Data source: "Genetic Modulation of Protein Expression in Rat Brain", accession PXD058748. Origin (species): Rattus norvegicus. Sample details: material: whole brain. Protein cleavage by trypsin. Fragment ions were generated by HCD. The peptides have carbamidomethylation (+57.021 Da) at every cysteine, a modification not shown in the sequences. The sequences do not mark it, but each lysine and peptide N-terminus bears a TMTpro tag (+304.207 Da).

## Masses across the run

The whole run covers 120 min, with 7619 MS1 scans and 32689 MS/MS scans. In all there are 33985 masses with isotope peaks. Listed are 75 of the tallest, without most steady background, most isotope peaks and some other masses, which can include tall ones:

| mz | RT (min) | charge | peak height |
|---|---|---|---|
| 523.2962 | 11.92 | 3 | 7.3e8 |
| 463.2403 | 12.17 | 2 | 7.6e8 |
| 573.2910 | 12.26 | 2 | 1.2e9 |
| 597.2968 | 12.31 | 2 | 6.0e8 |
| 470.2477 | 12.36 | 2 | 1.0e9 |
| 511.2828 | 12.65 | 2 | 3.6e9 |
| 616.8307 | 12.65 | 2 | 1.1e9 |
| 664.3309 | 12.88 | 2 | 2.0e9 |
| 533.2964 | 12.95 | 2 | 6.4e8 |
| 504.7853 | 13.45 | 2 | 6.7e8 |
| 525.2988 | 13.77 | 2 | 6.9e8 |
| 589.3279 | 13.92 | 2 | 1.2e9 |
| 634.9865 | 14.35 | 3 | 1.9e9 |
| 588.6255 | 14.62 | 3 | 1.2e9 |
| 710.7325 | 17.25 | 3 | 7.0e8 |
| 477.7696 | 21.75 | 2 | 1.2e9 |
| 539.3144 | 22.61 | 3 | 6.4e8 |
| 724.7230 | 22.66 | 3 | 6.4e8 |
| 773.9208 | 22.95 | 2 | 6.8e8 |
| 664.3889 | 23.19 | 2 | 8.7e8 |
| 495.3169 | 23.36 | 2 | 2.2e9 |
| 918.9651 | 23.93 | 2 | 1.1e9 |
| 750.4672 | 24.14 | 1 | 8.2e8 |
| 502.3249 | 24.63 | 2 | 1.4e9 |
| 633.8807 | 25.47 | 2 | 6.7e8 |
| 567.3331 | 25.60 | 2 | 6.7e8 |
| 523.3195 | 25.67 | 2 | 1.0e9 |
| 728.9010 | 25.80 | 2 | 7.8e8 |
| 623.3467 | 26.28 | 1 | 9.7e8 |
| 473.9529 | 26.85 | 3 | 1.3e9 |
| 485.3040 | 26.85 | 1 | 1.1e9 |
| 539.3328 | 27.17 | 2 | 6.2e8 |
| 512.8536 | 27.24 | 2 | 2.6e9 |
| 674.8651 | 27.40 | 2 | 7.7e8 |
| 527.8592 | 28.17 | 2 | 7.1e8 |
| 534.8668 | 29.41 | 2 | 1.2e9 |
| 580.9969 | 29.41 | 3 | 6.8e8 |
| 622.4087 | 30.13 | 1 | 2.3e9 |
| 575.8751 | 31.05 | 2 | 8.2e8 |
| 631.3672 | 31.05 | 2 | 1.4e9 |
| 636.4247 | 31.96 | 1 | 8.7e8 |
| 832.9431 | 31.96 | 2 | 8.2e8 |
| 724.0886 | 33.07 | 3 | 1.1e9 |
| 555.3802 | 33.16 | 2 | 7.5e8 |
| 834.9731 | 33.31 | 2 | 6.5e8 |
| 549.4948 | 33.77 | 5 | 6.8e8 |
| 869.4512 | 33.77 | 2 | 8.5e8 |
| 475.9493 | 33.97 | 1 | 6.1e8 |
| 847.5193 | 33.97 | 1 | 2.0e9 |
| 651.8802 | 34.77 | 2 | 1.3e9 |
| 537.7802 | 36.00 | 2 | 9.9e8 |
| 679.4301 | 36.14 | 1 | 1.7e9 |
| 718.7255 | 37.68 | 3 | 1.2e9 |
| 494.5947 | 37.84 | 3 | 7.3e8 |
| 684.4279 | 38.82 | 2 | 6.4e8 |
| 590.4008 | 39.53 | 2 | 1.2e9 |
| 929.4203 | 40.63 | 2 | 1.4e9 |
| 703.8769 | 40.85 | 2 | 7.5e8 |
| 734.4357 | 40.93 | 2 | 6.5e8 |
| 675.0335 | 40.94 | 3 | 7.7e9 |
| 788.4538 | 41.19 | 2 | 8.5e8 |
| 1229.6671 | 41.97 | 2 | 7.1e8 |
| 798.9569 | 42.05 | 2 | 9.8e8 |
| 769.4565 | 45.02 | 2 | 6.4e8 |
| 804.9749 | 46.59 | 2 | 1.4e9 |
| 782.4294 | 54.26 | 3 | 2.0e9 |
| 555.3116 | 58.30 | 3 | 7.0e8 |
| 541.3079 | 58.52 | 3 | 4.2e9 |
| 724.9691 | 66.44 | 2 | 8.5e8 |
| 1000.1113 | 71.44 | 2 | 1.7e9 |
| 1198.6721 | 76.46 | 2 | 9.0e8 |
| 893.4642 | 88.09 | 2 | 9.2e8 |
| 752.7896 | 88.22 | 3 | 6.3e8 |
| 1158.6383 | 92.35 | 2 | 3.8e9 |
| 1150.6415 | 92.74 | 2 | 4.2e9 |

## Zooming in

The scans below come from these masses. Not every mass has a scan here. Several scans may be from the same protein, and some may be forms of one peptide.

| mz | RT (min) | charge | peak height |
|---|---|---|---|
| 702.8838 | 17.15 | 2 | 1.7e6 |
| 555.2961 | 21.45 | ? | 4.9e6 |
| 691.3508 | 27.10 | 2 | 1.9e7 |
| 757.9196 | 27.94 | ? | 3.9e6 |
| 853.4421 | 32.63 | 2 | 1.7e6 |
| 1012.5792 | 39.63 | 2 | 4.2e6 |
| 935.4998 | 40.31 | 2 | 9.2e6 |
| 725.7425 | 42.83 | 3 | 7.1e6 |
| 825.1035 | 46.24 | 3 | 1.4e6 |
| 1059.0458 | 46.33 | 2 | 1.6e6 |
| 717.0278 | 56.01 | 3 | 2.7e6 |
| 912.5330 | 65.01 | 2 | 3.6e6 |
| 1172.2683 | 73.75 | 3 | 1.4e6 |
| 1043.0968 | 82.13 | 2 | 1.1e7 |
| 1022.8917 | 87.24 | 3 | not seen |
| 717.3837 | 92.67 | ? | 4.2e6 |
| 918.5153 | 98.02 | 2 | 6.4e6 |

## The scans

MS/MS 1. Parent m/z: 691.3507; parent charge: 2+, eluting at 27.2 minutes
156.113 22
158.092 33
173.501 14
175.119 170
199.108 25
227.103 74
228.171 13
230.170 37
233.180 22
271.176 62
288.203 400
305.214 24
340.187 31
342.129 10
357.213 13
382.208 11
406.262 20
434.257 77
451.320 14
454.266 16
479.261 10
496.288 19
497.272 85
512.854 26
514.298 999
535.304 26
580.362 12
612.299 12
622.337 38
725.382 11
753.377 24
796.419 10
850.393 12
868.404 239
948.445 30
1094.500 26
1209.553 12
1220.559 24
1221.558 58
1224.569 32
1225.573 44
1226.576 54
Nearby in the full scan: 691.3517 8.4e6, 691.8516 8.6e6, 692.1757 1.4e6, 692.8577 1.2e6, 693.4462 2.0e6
First choice: ETSMDPELR 0.99
Ion assignments: 158.09 -> y1-NH3; 175.12 -> y1; 199.11 -> int PE-CO; 227.10 -> int PE; 271.18 -> y2-NH3; 288.20 -> y2; 305.21 -> tag ion; 340.19 -> int PEL; 342.13 -> int DPE; 406.26 -> a1; 434.26 -> b1; 496.29 -> y4-H2O; 497.27 -> y4-NH3; 514.30 -> y4; 535.30 -> b2; 612.30 -> y5-NH3; 622.34 -> b3; 725.38 -> a4; 753.38 -> b4; 850.39 -> b5-H2O; 868.40 -> b5; 948.45 -> y8; 1094.50 -> b7

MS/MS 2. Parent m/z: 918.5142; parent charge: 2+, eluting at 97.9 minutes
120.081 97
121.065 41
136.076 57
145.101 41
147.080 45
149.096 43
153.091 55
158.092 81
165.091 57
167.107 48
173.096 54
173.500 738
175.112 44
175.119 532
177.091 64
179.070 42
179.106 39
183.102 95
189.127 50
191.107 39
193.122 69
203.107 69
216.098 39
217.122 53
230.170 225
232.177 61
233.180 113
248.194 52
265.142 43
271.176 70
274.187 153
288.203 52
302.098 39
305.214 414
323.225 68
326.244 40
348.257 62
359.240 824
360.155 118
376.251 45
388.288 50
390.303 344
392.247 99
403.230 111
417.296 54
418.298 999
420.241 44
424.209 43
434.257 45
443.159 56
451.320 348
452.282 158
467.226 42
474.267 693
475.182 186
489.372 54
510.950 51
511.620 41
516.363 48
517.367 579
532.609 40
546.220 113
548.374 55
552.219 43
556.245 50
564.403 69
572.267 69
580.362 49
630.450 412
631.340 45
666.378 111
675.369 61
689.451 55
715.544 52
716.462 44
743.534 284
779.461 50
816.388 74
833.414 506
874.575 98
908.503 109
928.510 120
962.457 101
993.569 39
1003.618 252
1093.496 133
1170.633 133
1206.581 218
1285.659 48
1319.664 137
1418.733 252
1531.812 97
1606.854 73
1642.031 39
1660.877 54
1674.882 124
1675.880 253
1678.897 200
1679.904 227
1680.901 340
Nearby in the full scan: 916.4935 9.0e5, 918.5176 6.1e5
First choice: LVILMEPFDDALR 0.99
Ion assignments: 120.08 -> immonium F; 158.09 -> y1-NH3; 175.12 -> y1; 271.18 -> y2-NH3; 288.20 -> y2; 302.10 -> int DDA; 305.21 -> tag ion; 326.24 -> int VIL; 359.24 -> y3; 360.16 -> int PFD; 390.30 -> a1; 418.30 -> b1; 474.27 -> y4; 475.18 -> int PFDD; 489.37 -> a2; 517.37 -> b2; 546.22 -> int PFDDA; 572.27 -> y5-NH3; 630.45 -> b3; 715.54 -> a4; 743.53 -> b4; 816.39 -> y7-NH3; 833.41 -> y7; 874.58 -> b5; 962.46 -> y8; 1003.62 -> b6; 1093.50 -> y9; 1206.58 -> y10; 1319.66 -> y11; 1418.73 -> y12

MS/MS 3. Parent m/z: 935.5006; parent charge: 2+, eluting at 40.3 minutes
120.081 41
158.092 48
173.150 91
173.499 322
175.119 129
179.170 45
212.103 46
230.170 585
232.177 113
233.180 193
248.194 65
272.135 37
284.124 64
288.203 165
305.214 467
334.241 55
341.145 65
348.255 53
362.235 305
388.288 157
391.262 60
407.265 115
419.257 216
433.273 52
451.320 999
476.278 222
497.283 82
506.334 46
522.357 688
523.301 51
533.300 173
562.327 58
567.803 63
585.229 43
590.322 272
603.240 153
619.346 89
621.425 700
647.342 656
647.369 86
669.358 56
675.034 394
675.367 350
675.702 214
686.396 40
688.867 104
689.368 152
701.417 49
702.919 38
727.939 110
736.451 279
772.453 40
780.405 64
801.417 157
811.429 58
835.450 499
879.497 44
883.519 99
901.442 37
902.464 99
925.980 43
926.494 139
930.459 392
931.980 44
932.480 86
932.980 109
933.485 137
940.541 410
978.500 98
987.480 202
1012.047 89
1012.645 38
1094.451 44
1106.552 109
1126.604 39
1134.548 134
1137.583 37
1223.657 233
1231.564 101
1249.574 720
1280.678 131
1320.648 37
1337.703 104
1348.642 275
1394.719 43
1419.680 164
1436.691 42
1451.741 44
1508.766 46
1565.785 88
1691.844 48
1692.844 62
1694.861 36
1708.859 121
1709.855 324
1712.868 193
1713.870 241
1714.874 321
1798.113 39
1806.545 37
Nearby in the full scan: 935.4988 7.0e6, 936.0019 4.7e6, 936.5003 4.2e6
First choice: GGGGGGPGEGFDVAK 0.99
Ion assignments: 120.08 -> immonium F; 212.10 -> int GGP; 284.12 -> int PGE; 305.21 -> tag ion; 334.24 -> a1; 341.15 -> int GPGE; 362.24 -> b1; 391.26 -> a2; 419.26 -> b2; 451.32 -> y1; 476.28 -> b3; 522.36 -> y2; 533.30 -> b4; 562.33 -> a5; 590.32 -> b5; 603.24 -> int PGEGFD; 619.35 -> a6; 621.43 -> y3; 647.34 -> b6; 669.36 -> y11++; 736.45 -> y4; 801.42 -> b8; 883.52 -> y5; 902.46 -> a9; 926.49 -> p-H2O++; 930.46 -> b9; 940.54 -> y6; 987.48 -> b10; 1106.55 -> a11; 1126.60 -> y8; 1134.55 -> b11; 1223.66 -> y9; 1231.56 -> b12-H2O; 1249.57 -> b12; 1280.68 -> y10; 1320.65 -> a13; 1337.70 -> y11; 1348.64 -> b13; 1394.72 -> y12; 1419.68 -> b14; 1451.74 -> y13; 1508.77 -> y14

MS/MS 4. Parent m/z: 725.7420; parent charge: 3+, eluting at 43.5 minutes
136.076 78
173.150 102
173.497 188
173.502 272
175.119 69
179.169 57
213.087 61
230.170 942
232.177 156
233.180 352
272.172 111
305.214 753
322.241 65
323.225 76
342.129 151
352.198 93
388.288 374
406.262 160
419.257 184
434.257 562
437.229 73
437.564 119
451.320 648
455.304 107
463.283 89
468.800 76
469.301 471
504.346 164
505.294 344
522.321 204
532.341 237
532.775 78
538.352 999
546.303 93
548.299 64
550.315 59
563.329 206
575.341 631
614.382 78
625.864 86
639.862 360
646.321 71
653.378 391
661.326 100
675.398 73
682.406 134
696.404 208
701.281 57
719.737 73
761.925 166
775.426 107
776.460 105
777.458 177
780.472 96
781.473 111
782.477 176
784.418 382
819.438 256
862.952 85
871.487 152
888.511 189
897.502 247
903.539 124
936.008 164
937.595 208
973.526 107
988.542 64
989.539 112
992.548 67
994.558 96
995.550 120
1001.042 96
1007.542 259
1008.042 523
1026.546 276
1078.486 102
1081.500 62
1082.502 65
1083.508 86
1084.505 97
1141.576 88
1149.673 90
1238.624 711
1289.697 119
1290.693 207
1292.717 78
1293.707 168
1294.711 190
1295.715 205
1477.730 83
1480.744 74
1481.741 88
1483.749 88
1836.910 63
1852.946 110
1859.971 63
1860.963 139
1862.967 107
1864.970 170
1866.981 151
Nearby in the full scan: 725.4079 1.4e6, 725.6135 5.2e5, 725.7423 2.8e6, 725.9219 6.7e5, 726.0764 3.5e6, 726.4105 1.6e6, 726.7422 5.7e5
First choice: EAKPDELMDSK 0.99
Ion assignments: 305.21 -> tag ion; 342.13 -> int PDE; 406.26 -> a1; 434.26 -> b1; 451.32 -> y1; 469.30 -> b3++; 505.29 -> b2; 538.35 -> y2; 575.34 -> b5++; 639.86 -> b6++; 653.38 -> y3; 696.40 -> b7++; 701.28 -> int PDELMD; 719.74 -> p-H2O+++; 761.93 -> b8++; 784.42 -> y4; 819.44 -> b9++; 862.95 -> b10++; 871.49 -> y10++; 897.50 -> y5; 937.60 -> b3; 1026.55 -> y6; 1141.58 -> y7; 1149.67 -> b5; 1238.62 -> y8

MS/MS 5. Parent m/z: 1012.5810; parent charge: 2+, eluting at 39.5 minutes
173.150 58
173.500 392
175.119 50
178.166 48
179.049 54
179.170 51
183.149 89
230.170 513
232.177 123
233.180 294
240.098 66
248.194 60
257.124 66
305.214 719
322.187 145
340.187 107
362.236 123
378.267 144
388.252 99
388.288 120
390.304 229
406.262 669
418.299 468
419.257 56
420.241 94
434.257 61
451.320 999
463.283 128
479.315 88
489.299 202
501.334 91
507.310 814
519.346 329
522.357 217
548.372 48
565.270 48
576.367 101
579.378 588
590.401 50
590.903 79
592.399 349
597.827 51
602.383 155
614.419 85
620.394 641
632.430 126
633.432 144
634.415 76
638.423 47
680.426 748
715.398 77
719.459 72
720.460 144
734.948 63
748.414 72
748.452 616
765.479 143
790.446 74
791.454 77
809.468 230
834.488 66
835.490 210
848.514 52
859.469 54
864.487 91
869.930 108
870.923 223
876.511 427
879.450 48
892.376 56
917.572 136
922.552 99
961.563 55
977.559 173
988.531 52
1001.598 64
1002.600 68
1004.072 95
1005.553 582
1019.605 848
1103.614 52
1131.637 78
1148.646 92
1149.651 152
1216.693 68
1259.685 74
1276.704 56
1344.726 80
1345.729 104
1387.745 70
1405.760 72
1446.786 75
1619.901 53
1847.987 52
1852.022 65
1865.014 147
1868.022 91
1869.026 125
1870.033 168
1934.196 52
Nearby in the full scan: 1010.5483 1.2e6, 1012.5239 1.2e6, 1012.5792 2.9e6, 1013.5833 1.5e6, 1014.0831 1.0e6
First choice: TTIQQEPLETGAK 0.99
Ion assignments: 257.12 -> int QQ; 305.21 -> tag ion; 340.19 -> int EPL; 378.27 -> a1; 406.26 -> b1; 451.32 -> y1; 479.32 -> a2; 489.30 -> b2-H2O; 507.31 -> b2; 522.36 -> y2; 579.38 -> y3; 592.40 -> a3; 602.38 -> b3-H2O; 620.39 -> b3; 680.43 -> y4; 720.46 -> a4; 748.45 -> b4; 791.45 -> y5-H2O; 809.47 -> y5; 848.51 -> a5; 876.51 -> b5; 922.55 -> y6; 977.56 -> a6; 988.53 -> b6-NH3; 1001.60 -> y7-H2O; 1002.60 -> y7-H2O M+1; 1004.07 -> p-NH3++; 1005.55 -> b6; 1019.61 -> y7; 1148.65 -> y8; 1259.69 -> y9-NH3; 1276.70 -> y9; 1344.73 -> b9; 1345.73 -> b9 M+1; 1387.75 -> y10-NH3

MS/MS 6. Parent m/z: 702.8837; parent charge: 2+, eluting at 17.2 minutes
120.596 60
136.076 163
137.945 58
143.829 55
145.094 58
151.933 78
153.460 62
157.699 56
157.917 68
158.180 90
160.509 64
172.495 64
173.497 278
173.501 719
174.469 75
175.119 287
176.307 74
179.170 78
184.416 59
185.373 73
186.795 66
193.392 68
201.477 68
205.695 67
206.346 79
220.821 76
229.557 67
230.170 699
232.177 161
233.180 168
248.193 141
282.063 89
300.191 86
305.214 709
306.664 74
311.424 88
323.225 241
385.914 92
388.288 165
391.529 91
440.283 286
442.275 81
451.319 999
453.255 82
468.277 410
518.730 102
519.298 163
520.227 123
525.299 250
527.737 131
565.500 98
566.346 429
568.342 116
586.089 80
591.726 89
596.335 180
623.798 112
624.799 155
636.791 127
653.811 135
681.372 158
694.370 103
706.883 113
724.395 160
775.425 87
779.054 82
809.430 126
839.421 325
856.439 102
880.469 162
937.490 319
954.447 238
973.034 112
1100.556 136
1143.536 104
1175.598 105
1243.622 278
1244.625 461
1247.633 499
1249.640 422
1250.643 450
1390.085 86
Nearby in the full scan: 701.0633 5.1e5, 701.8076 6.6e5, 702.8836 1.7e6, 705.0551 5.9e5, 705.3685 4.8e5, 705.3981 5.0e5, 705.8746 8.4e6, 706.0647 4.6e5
First choice: YGAQDDK 0.99
Ion assignments: 136.08 -> immonium Y; 305.21 -> tag ion; 440.28 -> a1; 451.32 -> y1; 468.28 -> b1; 525.30 -> b2; 566.35 -> y2; 568.34 -> a3; 596.34 -> b3; 681.37 -> y3; 694.37 -> p-NH3++; 724.40 -> b4; 809.43 -> y4; 839.42 -> b5; 880.47 -> y5; 937.49 -> y6; 954.45 -> b6

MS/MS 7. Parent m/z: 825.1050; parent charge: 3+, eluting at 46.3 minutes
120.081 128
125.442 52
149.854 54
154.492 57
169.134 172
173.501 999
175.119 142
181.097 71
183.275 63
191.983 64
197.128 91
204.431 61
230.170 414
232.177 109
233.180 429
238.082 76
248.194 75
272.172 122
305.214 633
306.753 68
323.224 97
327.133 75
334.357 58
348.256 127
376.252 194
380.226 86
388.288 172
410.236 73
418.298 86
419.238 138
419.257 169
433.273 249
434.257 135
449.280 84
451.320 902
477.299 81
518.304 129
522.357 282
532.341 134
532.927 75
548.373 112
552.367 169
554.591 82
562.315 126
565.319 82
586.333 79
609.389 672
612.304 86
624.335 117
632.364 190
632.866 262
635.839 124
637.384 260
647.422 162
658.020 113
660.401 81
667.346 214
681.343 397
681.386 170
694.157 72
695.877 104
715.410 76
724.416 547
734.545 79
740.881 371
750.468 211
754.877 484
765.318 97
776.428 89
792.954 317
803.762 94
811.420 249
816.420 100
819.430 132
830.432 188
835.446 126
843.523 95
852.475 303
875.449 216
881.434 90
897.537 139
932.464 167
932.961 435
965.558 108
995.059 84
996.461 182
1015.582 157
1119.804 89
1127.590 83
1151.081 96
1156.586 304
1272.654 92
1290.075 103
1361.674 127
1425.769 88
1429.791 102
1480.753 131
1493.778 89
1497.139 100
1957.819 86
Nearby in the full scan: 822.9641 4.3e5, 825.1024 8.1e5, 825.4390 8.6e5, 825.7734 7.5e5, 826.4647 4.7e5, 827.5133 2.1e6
First choice: QEREPVGTCFLQDGTK 0.99
Ion assignments: 120.08 -> immonium F; 305.21 -> tag ion; 433.27 -> b1; 451.32 -> y1; 552.37 -> y2; 562.32 -> b2; 609.39 -> y3; 681.34 -> b9++; 724.42 -> y4; 754.88 -> b10++; 811.42 -> b11++; 819.43 -> p-NH3+++; 830.43 -> b4-NH3; 835.45 -> y5-NH3; 852.48 -> y5; 875.45 -> b12++; 932.96 -> b13++; 965.56 -> y6; 1272.65 -> y8; 1361.67 -> b9

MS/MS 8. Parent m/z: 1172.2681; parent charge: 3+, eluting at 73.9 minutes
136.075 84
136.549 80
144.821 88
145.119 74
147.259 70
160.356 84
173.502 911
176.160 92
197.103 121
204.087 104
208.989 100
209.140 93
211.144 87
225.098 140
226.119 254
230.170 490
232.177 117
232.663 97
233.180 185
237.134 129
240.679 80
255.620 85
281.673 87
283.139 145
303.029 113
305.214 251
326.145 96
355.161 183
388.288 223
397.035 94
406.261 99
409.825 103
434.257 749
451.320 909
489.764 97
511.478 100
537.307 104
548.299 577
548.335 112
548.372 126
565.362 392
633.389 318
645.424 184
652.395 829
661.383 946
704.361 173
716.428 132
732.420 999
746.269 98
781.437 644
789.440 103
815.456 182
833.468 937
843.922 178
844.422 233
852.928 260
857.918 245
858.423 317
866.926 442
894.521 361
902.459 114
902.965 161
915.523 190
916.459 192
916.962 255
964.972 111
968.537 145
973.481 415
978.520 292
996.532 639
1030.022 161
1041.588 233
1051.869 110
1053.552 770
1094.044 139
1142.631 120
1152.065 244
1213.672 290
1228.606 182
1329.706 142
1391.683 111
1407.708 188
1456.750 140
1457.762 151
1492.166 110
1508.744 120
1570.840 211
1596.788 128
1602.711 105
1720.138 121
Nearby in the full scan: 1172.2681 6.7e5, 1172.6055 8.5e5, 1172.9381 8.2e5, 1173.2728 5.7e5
First choice: ENIATYGPQETSHVNLQDATFLESNK 0.99
Ion assignments: 136.08 -> immonium Y; 197.10 -> int SH-CO; 209.14 -> int HV-CO; 225.10 -> int SH; 226.12 -> int PQ; 237.13 -> int HV; 283.14 -> int GPQ; 305.21 -> tag ion; 326.15 -> int TSH; 355.16 -> int PQE; 406.26 -> a1; 434.26 -> b1; 451.32 -> y1; 548.30 -> b2; 548.34 -> y2-NH3; 565.36 -> y2; 633.39 -> a3; 652.40 -> y3; 661.38 -> b3; 732.42 -> b4; 781.44 -> y4; 815.46 -> b5-H2O; 833.47 -> b5; 857.92 -> b13-H2O++; 858.42 -> b13-H2O++ M+1; 866.93 -> b13++; 894.52 -> y5; 916.46 -> b14++; 916.96 -> b14++ M+1; 964.97 -> b15-NH3++; 968.54 -> a6; 973.48 -> b15++; 978.52 -> b6-H2O; 996.53 -> b6; 1030.02 -> b16++; 1041.59 -> y6; 1053.55 -> b7; 1094.04 -> b17++; 1142.63 -> y7; 1213.67 -> y8; 1228.61 -> b20-H2O++; 1407.71 -> b10; 1456.75 -> y10; 1457.76 -> y10 M+1; 1508.74 -> b11

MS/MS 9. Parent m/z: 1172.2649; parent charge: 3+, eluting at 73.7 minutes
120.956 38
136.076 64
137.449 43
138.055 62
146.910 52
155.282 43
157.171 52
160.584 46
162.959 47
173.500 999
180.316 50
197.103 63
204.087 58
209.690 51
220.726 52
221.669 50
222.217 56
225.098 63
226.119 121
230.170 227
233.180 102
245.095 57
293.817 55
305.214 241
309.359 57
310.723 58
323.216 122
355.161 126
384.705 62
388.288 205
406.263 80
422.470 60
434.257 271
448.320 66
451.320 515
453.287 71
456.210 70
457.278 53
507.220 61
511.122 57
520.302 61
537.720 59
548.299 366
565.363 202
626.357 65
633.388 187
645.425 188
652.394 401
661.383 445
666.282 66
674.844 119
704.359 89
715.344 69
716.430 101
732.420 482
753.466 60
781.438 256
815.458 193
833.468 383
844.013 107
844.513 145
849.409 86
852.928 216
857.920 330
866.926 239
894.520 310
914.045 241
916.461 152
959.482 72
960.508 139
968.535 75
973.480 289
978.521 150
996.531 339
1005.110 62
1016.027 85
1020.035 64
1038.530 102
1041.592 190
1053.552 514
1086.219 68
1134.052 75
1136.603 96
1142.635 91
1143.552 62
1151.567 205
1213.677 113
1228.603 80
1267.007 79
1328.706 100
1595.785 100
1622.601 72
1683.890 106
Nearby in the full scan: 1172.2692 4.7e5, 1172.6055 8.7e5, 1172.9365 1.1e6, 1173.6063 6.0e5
The same precursor as scan 8 and at about the same time. Shared peaks include that scan's y1, y2, y3, y4, y5, y6, y7 and y8.
First choice: ENIATYGPQETSHVNLQDATFLESNK 0.99
Ion assignments: 136.08 -> immonium Y; 197.10 -> int SH-CO; 225.10 -> int SH; 226.12 -> int PQ; 305.21 -> tag ion; 355.16 -> int PQE; 406.26 -> a1; 434.26 -> b1; 451.32 -> y1; 456.21 -> int PQET; 520.30 -> a2; 548.30 -> b2; 565.36 -> y2; 633.39 -> a3; 652.39 -> y3; 661.38 -> b3; 732.42 -> b4; 781.44 -> y4; 815.46 -> b5-H2O; 833.47 -> b5; 857.92 -> b13-H2O++; 866.93 -> b13++; 894.52 -> y5; 916.46 -> b14++; 960.51 -> y14++; 968.54 -> a6; 973.48 -> b15++; 978.52 -> b6-H2O; 996.53 -> b6; 1041.59 -> y6; 1053.55 -> b7; 1142.64 -> y7; 1151.57 -> b18++; 1213.68 -> y8; 1228.60 -> b20-H2O++; 1328.71 -> y9; 1595.79 -> b12; 1683.89 -> y12

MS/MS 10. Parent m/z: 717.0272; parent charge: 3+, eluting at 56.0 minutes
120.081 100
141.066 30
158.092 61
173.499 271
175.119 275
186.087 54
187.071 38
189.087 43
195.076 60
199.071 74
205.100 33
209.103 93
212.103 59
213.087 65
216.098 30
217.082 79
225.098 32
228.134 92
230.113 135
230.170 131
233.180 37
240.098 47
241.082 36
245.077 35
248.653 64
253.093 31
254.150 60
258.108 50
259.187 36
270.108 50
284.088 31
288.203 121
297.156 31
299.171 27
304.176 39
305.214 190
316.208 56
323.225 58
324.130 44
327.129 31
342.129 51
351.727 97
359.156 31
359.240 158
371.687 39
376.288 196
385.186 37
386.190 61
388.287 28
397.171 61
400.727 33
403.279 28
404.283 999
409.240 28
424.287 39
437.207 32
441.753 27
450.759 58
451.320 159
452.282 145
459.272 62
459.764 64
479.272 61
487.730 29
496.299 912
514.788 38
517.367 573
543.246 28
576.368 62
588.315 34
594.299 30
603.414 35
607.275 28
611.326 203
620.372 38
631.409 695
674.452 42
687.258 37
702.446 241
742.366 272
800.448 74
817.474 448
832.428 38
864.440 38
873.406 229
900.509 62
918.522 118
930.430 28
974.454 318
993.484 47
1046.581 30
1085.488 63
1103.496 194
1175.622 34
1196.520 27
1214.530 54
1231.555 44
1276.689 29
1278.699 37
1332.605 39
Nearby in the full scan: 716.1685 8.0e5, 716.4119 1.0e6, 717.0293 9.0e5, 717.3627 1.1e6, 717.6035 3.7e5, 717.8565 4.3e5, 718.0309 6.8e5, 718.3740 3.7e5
First choice: VLNADTQETMMDHALR 0.99
Ion assignments: 158.09 -> y1-NH3; 175.12 -> y1; 186.09 -> int NA; 187.07 -> int AD; 189.09 -> int DT-CO; 199.07 -> int DT-H2O; 209.10 -> int HA; 212.10 -> int TQ-H2O; 217.08 -> int DT; 225.10 -> int DH-CO; 228.13 -> int LN; 230.11 -> int TQ; 240.10 -> int QE-H2O; 248.65 -> y4++; 253.09 -> int DH; 258.11 -> int QE; 288.20 -> y2; 299.17 -> int LNA; 305.21 -> tag ion; 324.13 -> int DHA; 359.16 -> int TQE; 359.24 -> y3; 371.69 -> y6++; 376.29 -> a1; 404.28 -> b1; 437.21 -> y7++; 479.27 -> y4-NH3; 487.73 -> y8++; 496.30 -> y4; 517.37 -> b2; 543.25 -> y9-H2O++; 594.30 -> y5-NH3; 603.41 -> a3; 607.28 -> y10-H2O++; 611.33 -> y5; 631.41 -> b3; 674.45 -> a4; 702.45 -> b4; 742.37 -> y6; 800.45 -> b5-NH3; 817.47 -> b5; 873.41 -> y7; 900.51 -> b6-H2O; 918.52 -> b6; 974.45 -> y8; 1046.58 -> b7; 1085.49 -> y9-H2O; 1103.50 -> y9; 1175.62 -> b8; 1214.53 -> y10-NH3; 1231.56 -> y10; 1332.61 -> y11

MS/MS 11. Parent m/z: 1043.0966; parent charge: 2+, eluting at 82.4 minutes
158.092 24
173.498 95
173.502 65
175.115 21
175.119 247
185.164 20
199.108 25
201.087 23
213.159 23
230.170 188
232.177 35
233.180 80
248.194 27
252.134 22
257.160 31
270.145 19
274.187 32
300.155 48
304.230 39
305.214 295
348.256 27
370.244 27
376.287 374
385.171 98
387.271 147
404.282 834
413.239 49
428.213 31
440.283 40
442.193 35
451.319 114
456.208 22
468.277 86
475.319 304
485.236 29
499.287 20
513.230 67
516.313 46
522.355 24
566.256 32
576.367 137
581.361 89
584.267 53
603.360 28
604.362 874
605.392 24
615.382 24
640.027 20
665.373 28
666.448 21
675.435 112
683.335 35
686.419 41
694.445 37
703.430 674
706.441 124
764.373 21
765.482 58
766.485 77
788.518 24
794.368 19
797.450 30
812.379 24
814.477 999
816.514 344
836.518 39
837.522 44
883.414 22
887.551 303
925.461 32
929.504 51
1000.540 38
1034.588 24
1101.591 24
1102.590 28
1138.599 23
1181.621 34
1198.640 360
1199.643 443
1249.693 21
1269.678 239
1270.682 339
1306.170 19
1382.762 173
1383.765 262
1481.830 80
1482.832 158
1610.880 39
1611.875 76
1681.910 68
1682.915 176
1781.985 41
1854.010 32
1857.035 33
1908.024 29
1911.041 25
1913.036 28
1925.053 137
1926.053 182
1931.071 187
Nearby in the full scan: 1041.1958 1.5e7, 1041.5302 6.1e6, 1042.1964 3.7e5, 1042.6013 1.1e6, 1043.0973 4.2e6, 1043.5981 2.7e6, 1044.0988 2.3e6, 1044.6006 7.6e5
First choice: VAEVIAPTADGAAVELVR 0.99
Ion assignments: 158.09 -> y1-NH3; 175.12 -> y1; 185.16 -> int VI-CO; 199.11 -> int PT; 201.09 -> int AE; 213.16 -> int VI; 252.13 -> int APT-H2O; 257.16 -> y2-NH3; 270.15 -> int APT; 274.19 -> y2; 300.16 -> int AEV; 305.21 -> tag ion; 370.24 -> y3-NH3; 376.29 -> a1; 385.17 -> int PTAD; 387.27 -> y3; 404.28 -> b1; 413.24 -> int AEVI; 442.19 -> int PTADG; 475.32 -> b2; 499.29 -> y4-NH3; 513.23 -> int PTADGA; 516.31 -> y4; 576.37 -> a3; 604.36 -> b3; 615.38 -> y5; 675.44 -> a4; 686.42 -> y6; 703.43 -> b4; 788.52 -> a5; 797.45 -> y8-NH3; 814.48 -> y8; 816.51 -> b5; 887.55 -> b6; 929.50 -> y9; 1000.54 -> y10; 1034.59 -> p-NH3++; 1101.59 -> y11; 1102.59 -> y11 M+1; 1181.62 -> y12-NH3; 1198.64 -> y12; 1199.64 -> y12 M+1; 1269.68 -> y13; 1270.68 -> y13 M+1; 1382.76 -> y14; 1383.77 -> y14 M+1; 1481.83 -> y15; 1610.88 -> y16; 1681.91 -> y17

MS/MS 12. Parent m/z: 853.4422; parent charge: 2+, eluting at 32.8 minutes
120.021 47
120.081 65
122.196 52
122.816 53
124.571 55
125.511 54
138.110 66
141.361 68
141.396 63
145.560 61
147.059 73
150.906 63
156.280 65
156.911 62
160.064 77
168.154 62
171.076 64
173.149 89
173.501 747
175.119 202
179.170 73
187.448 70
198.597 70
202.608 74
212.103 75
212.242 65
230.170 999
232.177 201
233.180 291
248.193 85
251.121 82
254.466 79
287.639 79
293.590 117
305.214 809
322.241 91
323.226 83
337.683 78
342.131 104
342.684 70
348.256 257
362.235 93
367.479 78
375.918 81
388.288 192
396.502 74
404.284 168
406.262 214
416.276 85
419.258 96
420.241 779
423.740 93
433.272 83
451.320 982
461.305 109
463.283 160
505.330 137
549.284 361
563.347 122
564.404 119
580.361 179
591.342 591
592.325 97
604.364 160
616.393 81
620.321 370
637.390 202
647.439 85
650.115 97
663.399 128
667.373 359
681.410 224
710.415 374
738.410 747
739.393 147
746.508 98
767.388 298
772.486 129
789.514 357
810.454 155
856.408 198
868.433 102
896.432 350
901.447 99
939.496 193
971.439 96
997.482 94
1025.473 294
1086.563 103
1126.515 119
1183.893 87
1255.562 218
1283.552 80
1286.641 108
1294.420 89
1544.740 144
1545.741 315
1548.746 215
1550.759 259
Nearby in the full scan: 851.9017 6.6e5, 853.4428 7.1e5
First choice: DEAFEETEK 0.99
Ion assignments: 120.08 -> immonium F; 305.21 -> tag ion; 420.24 -> b1; 451.32 -> y1; 549.28 -> b2; 580.36 -> y2; 592.33 -> a3; 620.32 -> b3; 663.40 -> y3-H2O; 681.41 -> y3; 739.39 -> a4; 767.39 -> b4; 810.45 -> y4; 868.43 -> a5; 896.43 -> b5; 939.50 -> y5; 997.48 -> a6; 1025.47 -> b6; 1086.56 -> y6; 1126.52 -> b7; 1255.56 -> b8; 1286.64 -> y8

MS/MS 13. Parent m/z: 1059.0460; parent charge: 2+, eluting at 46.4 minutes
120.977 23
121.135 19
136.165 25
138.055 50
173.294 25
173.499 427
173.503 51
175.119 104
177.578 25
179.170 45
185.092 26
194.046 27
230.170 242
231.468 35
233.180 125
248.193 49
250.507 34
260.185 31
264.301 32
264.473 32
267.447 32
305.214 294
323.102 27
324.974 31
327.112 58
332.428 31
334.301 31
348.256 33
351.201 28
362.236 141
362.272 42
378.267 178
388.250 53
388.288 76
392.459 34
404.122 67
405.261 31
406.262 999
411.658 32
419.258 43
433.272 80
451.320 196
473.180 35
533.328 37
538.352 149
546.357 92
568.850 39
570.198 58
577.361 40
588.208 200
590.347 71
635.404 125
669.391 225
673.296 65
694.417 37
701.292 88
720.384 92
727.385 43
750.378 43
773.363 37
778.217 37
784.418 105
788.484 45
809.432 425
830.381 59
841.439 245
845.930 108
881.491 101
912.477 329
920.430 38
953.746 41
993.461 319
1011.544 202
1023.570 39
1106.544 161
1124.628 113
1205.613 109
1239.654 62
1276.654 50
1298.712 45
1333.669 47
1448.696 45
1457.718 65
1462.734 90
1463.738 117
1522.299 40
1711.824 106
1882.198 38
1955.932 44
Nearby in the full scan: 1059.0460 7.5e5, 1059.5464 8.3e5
First choice: TPSCQDIVAGDMSK 0.99
Ion assignments: 185.09 -> int PS; 305.21 -> tag ion; 378.27 -> a1; 404.12 -> int CQD; 406.26 -> b1; 451.32 -> y1; 473.18 -> int PSCQ; 538.35 -> y2; 588.21 -> int PSCQD; 590.35 -> b3; 669.39 -> y3; 701.29 -> int PSCQDI; 750.38 -> b4; 784.42 -> y4; 841.44 -> y5; 912.48 -> y6; 993.46 -> b6; 1011.54 -> y7; 1106.54 -> b7; 1124.63 -> y8; 1205.61 -> b8; 1239.65 -> y9; 1276.65 -> b9; 1333.67 -> b10; 1448.70 -> b11; 1711.82 -> y13

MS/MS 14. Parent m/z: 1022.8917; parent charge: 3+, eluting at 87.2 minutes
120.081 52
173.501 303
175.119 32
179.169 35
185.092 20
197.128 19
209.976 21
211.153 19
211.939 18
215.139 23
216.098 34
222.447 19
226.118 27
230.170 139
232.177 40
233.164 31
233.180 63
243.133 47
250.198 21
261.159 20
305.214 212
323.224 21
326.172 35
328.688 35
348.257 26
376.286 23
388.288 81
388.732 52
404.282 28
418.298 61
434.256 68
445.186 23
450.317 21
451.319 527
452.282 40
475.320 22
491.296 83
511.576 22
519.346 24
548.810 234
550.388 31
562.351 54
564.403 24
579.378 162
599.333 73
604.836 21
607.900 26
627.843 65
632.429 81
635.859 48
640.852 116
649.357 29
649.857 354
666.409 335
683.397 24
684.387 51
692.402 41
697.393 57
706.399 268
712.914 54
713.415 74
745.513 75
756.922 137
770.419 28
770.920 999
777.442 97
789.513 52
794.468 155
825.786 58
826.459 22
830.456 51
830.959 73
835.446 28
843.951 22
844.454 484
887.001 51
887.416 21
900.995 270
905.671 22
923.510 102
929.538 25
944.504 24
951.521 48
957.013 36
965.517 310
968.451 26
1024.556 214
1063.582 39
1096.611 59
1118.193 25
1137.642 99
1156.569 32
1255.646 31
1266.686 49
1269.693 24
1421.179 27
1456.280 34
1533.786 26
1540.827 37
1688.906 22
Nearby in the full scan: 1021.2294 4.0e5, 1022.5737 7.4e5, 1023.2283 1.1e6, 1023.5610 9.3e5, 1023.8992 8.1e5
First choice: EKDDTTIEFLELTEQSQK 0.99
Ion assignments: 120.08 -> immonium F; 197.13 -> int TI-H2O; 215.14 -> int TI; 216.10 -> int QS; 233.16 -> int FL-CO; 243.13 -> int IE; 261.16 -> int FL; 305.21 -> tag ion; 388.73 -> y4-H2O++; 434.26 -> b1; 451.32 -> y1; 491.30 -> b3++; 548.81 -> b4++; 562.35 -> y2-NH3; 579.38 -> y2; 599.33 -> b5++; 640.85 -> b6-H2O++; 649.86 -> b6++; 666.41 -> y3; 697.39 -> b7-H2O++; 706.40 -> b7++; 770.92 -> b8++; 777.44 -> y4-NH3; 794.47 -> y4; 835.45 -> b9-H2O++; 844.45 -> b9++; 901.00 -> b10++; 923.51 -> y5; 965.52 -> b11++; 1024.56 -> y6; 1063.58 -> b13-H2O++; 1096.61 -> b4; 1137.64 -> y7; 1266.69 -> y8; 1540.83 -> b8

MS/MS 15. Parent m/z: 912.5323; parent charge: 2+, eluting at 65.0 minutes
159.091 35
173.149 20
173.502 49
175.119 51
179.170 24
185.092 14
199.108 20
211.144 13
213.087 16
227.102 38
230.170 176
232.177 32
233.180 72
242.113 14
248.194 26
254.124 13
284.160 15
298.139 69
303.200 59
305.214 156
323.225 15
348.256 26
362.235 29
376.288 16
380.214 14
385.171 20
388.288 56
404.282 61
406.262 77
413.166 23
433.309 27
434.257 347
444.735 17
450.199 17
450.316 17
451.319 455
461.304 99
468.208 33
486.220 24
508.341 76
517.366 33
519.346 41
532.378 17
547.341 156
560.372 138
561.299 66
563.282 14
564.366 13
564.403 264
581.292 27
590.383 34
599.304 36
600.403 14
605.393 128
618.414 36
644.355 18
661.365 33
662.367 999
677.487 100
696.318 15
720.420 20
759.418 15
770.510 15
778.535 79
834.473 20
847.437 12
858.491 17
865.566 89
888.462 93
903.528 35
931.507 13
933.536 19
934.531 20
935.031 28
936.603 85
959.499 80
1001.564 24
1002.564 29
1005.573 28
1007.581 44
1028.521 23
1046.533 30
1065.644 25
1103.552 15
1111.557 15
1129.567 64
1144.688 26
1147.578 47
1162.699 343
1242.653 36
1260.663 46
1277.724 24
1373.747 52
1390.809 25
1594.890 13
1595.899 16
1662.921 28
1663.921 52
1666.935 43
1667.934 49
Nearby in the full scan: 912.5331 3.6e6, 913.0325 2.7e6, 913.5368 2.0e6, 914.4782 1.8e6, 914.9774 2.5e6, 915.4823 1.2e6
First choice: ELDPEASTILK 0.99
Ion assignments: 185.09 -> int DP-CO; 199.11 -> int PE-CO; 213.09 -> int DP; 227.10 -> int PE; 298.14 -> int PEA; 305.21 -> tag ion; 385.17 -> int PEAS; 406.26 -> a1; 413.17 -> int DPEA; 433.31 -> y1-H2O; 434.26 -> b1; 451.32 -> y1; 486.22 -> int PEAST; 519.35 -> a2; 547.34 -> b2; 564.40 -> y2; 599.30 -> int PEASTI; 644.36 -> b3-H2O; 662.37 -> b3; 677.49 -> y3; 759.42 -> b4; 778.54 -> y4; 865.57 -> y5; 888.46 -> b5; 903.53 -> p-H2O++; 931.51 -> a6; 936.60 -> y6; 959.50 -> b6; 1028.52 -> b7-H2O; 1046.53 -> b7; 1065.64 -> y7; 1129.57 -> b8-H2O; 1144.69 -> y8-H2O; 1147.58 -> b8; 1162.70 -> y8; 1242.65 -> b9-H2O; 1260.66 -> b9; 1277.72 -> y9; 1373.75 -> b10; 1390.81 -> y10

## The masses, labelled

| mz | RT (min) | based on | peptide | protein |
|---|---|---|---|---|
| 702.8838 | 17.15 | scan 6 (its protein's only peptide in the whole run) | YGAQDDK | Grik3 (rests on one peptide) |
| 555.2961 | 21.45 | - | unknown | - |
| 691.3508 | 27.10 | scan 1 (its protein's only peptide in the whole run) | ETSMDPELR | Spr (rests on one peptide) |
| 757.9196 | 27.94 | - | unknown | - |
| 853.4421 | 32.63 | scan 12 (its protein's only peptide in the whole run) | DEAFEETEK | Dnmbp (rests on one peptide) |
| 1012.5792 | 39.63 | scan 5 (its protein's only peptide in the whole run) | TTIQQEPLETGAK | Ylpm1 (rests on one peptide) |
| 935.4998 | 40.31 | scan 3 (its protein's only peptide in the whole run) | GGGGGGPGEGFDVAK | Drg1 (rests on one peptide) |
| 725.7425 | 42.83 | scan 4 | EAKPDELMDSK | Vapa |
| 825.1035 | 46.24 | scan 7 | QEREPVGTCFLQDGTK | Itgav |
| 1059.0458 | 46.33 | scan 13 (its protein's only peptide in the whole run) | TPSCQDIVAGDMSK | Lsp1 (rests on one peptide) |
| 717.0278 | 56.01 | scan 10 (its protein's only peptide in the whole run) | VLNADTQETMMDHALR | Apba2 (rests on one peptide) |
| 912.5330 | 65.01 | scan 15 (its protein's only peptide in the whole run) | ELDPEASTILK | Unc13c (rests on one peptide) |
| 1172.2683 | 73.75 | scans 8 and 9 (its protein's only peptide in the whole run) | ENIATYGPQETSHVNLQDATFLESNK | Heph (rests on one peptide) |
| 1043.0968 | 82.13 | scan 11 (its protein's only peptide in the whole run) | VAEVIAPTADGAAVELVR | Rimbp2 (rests on one peptide) |
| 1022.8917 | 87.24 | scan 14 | EKDDTTIEFLELTEQSQK | Akap9 |
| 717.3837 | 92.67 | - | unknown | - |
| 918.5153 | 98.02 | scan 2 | LVILMEPFDDALR | Acsl6 |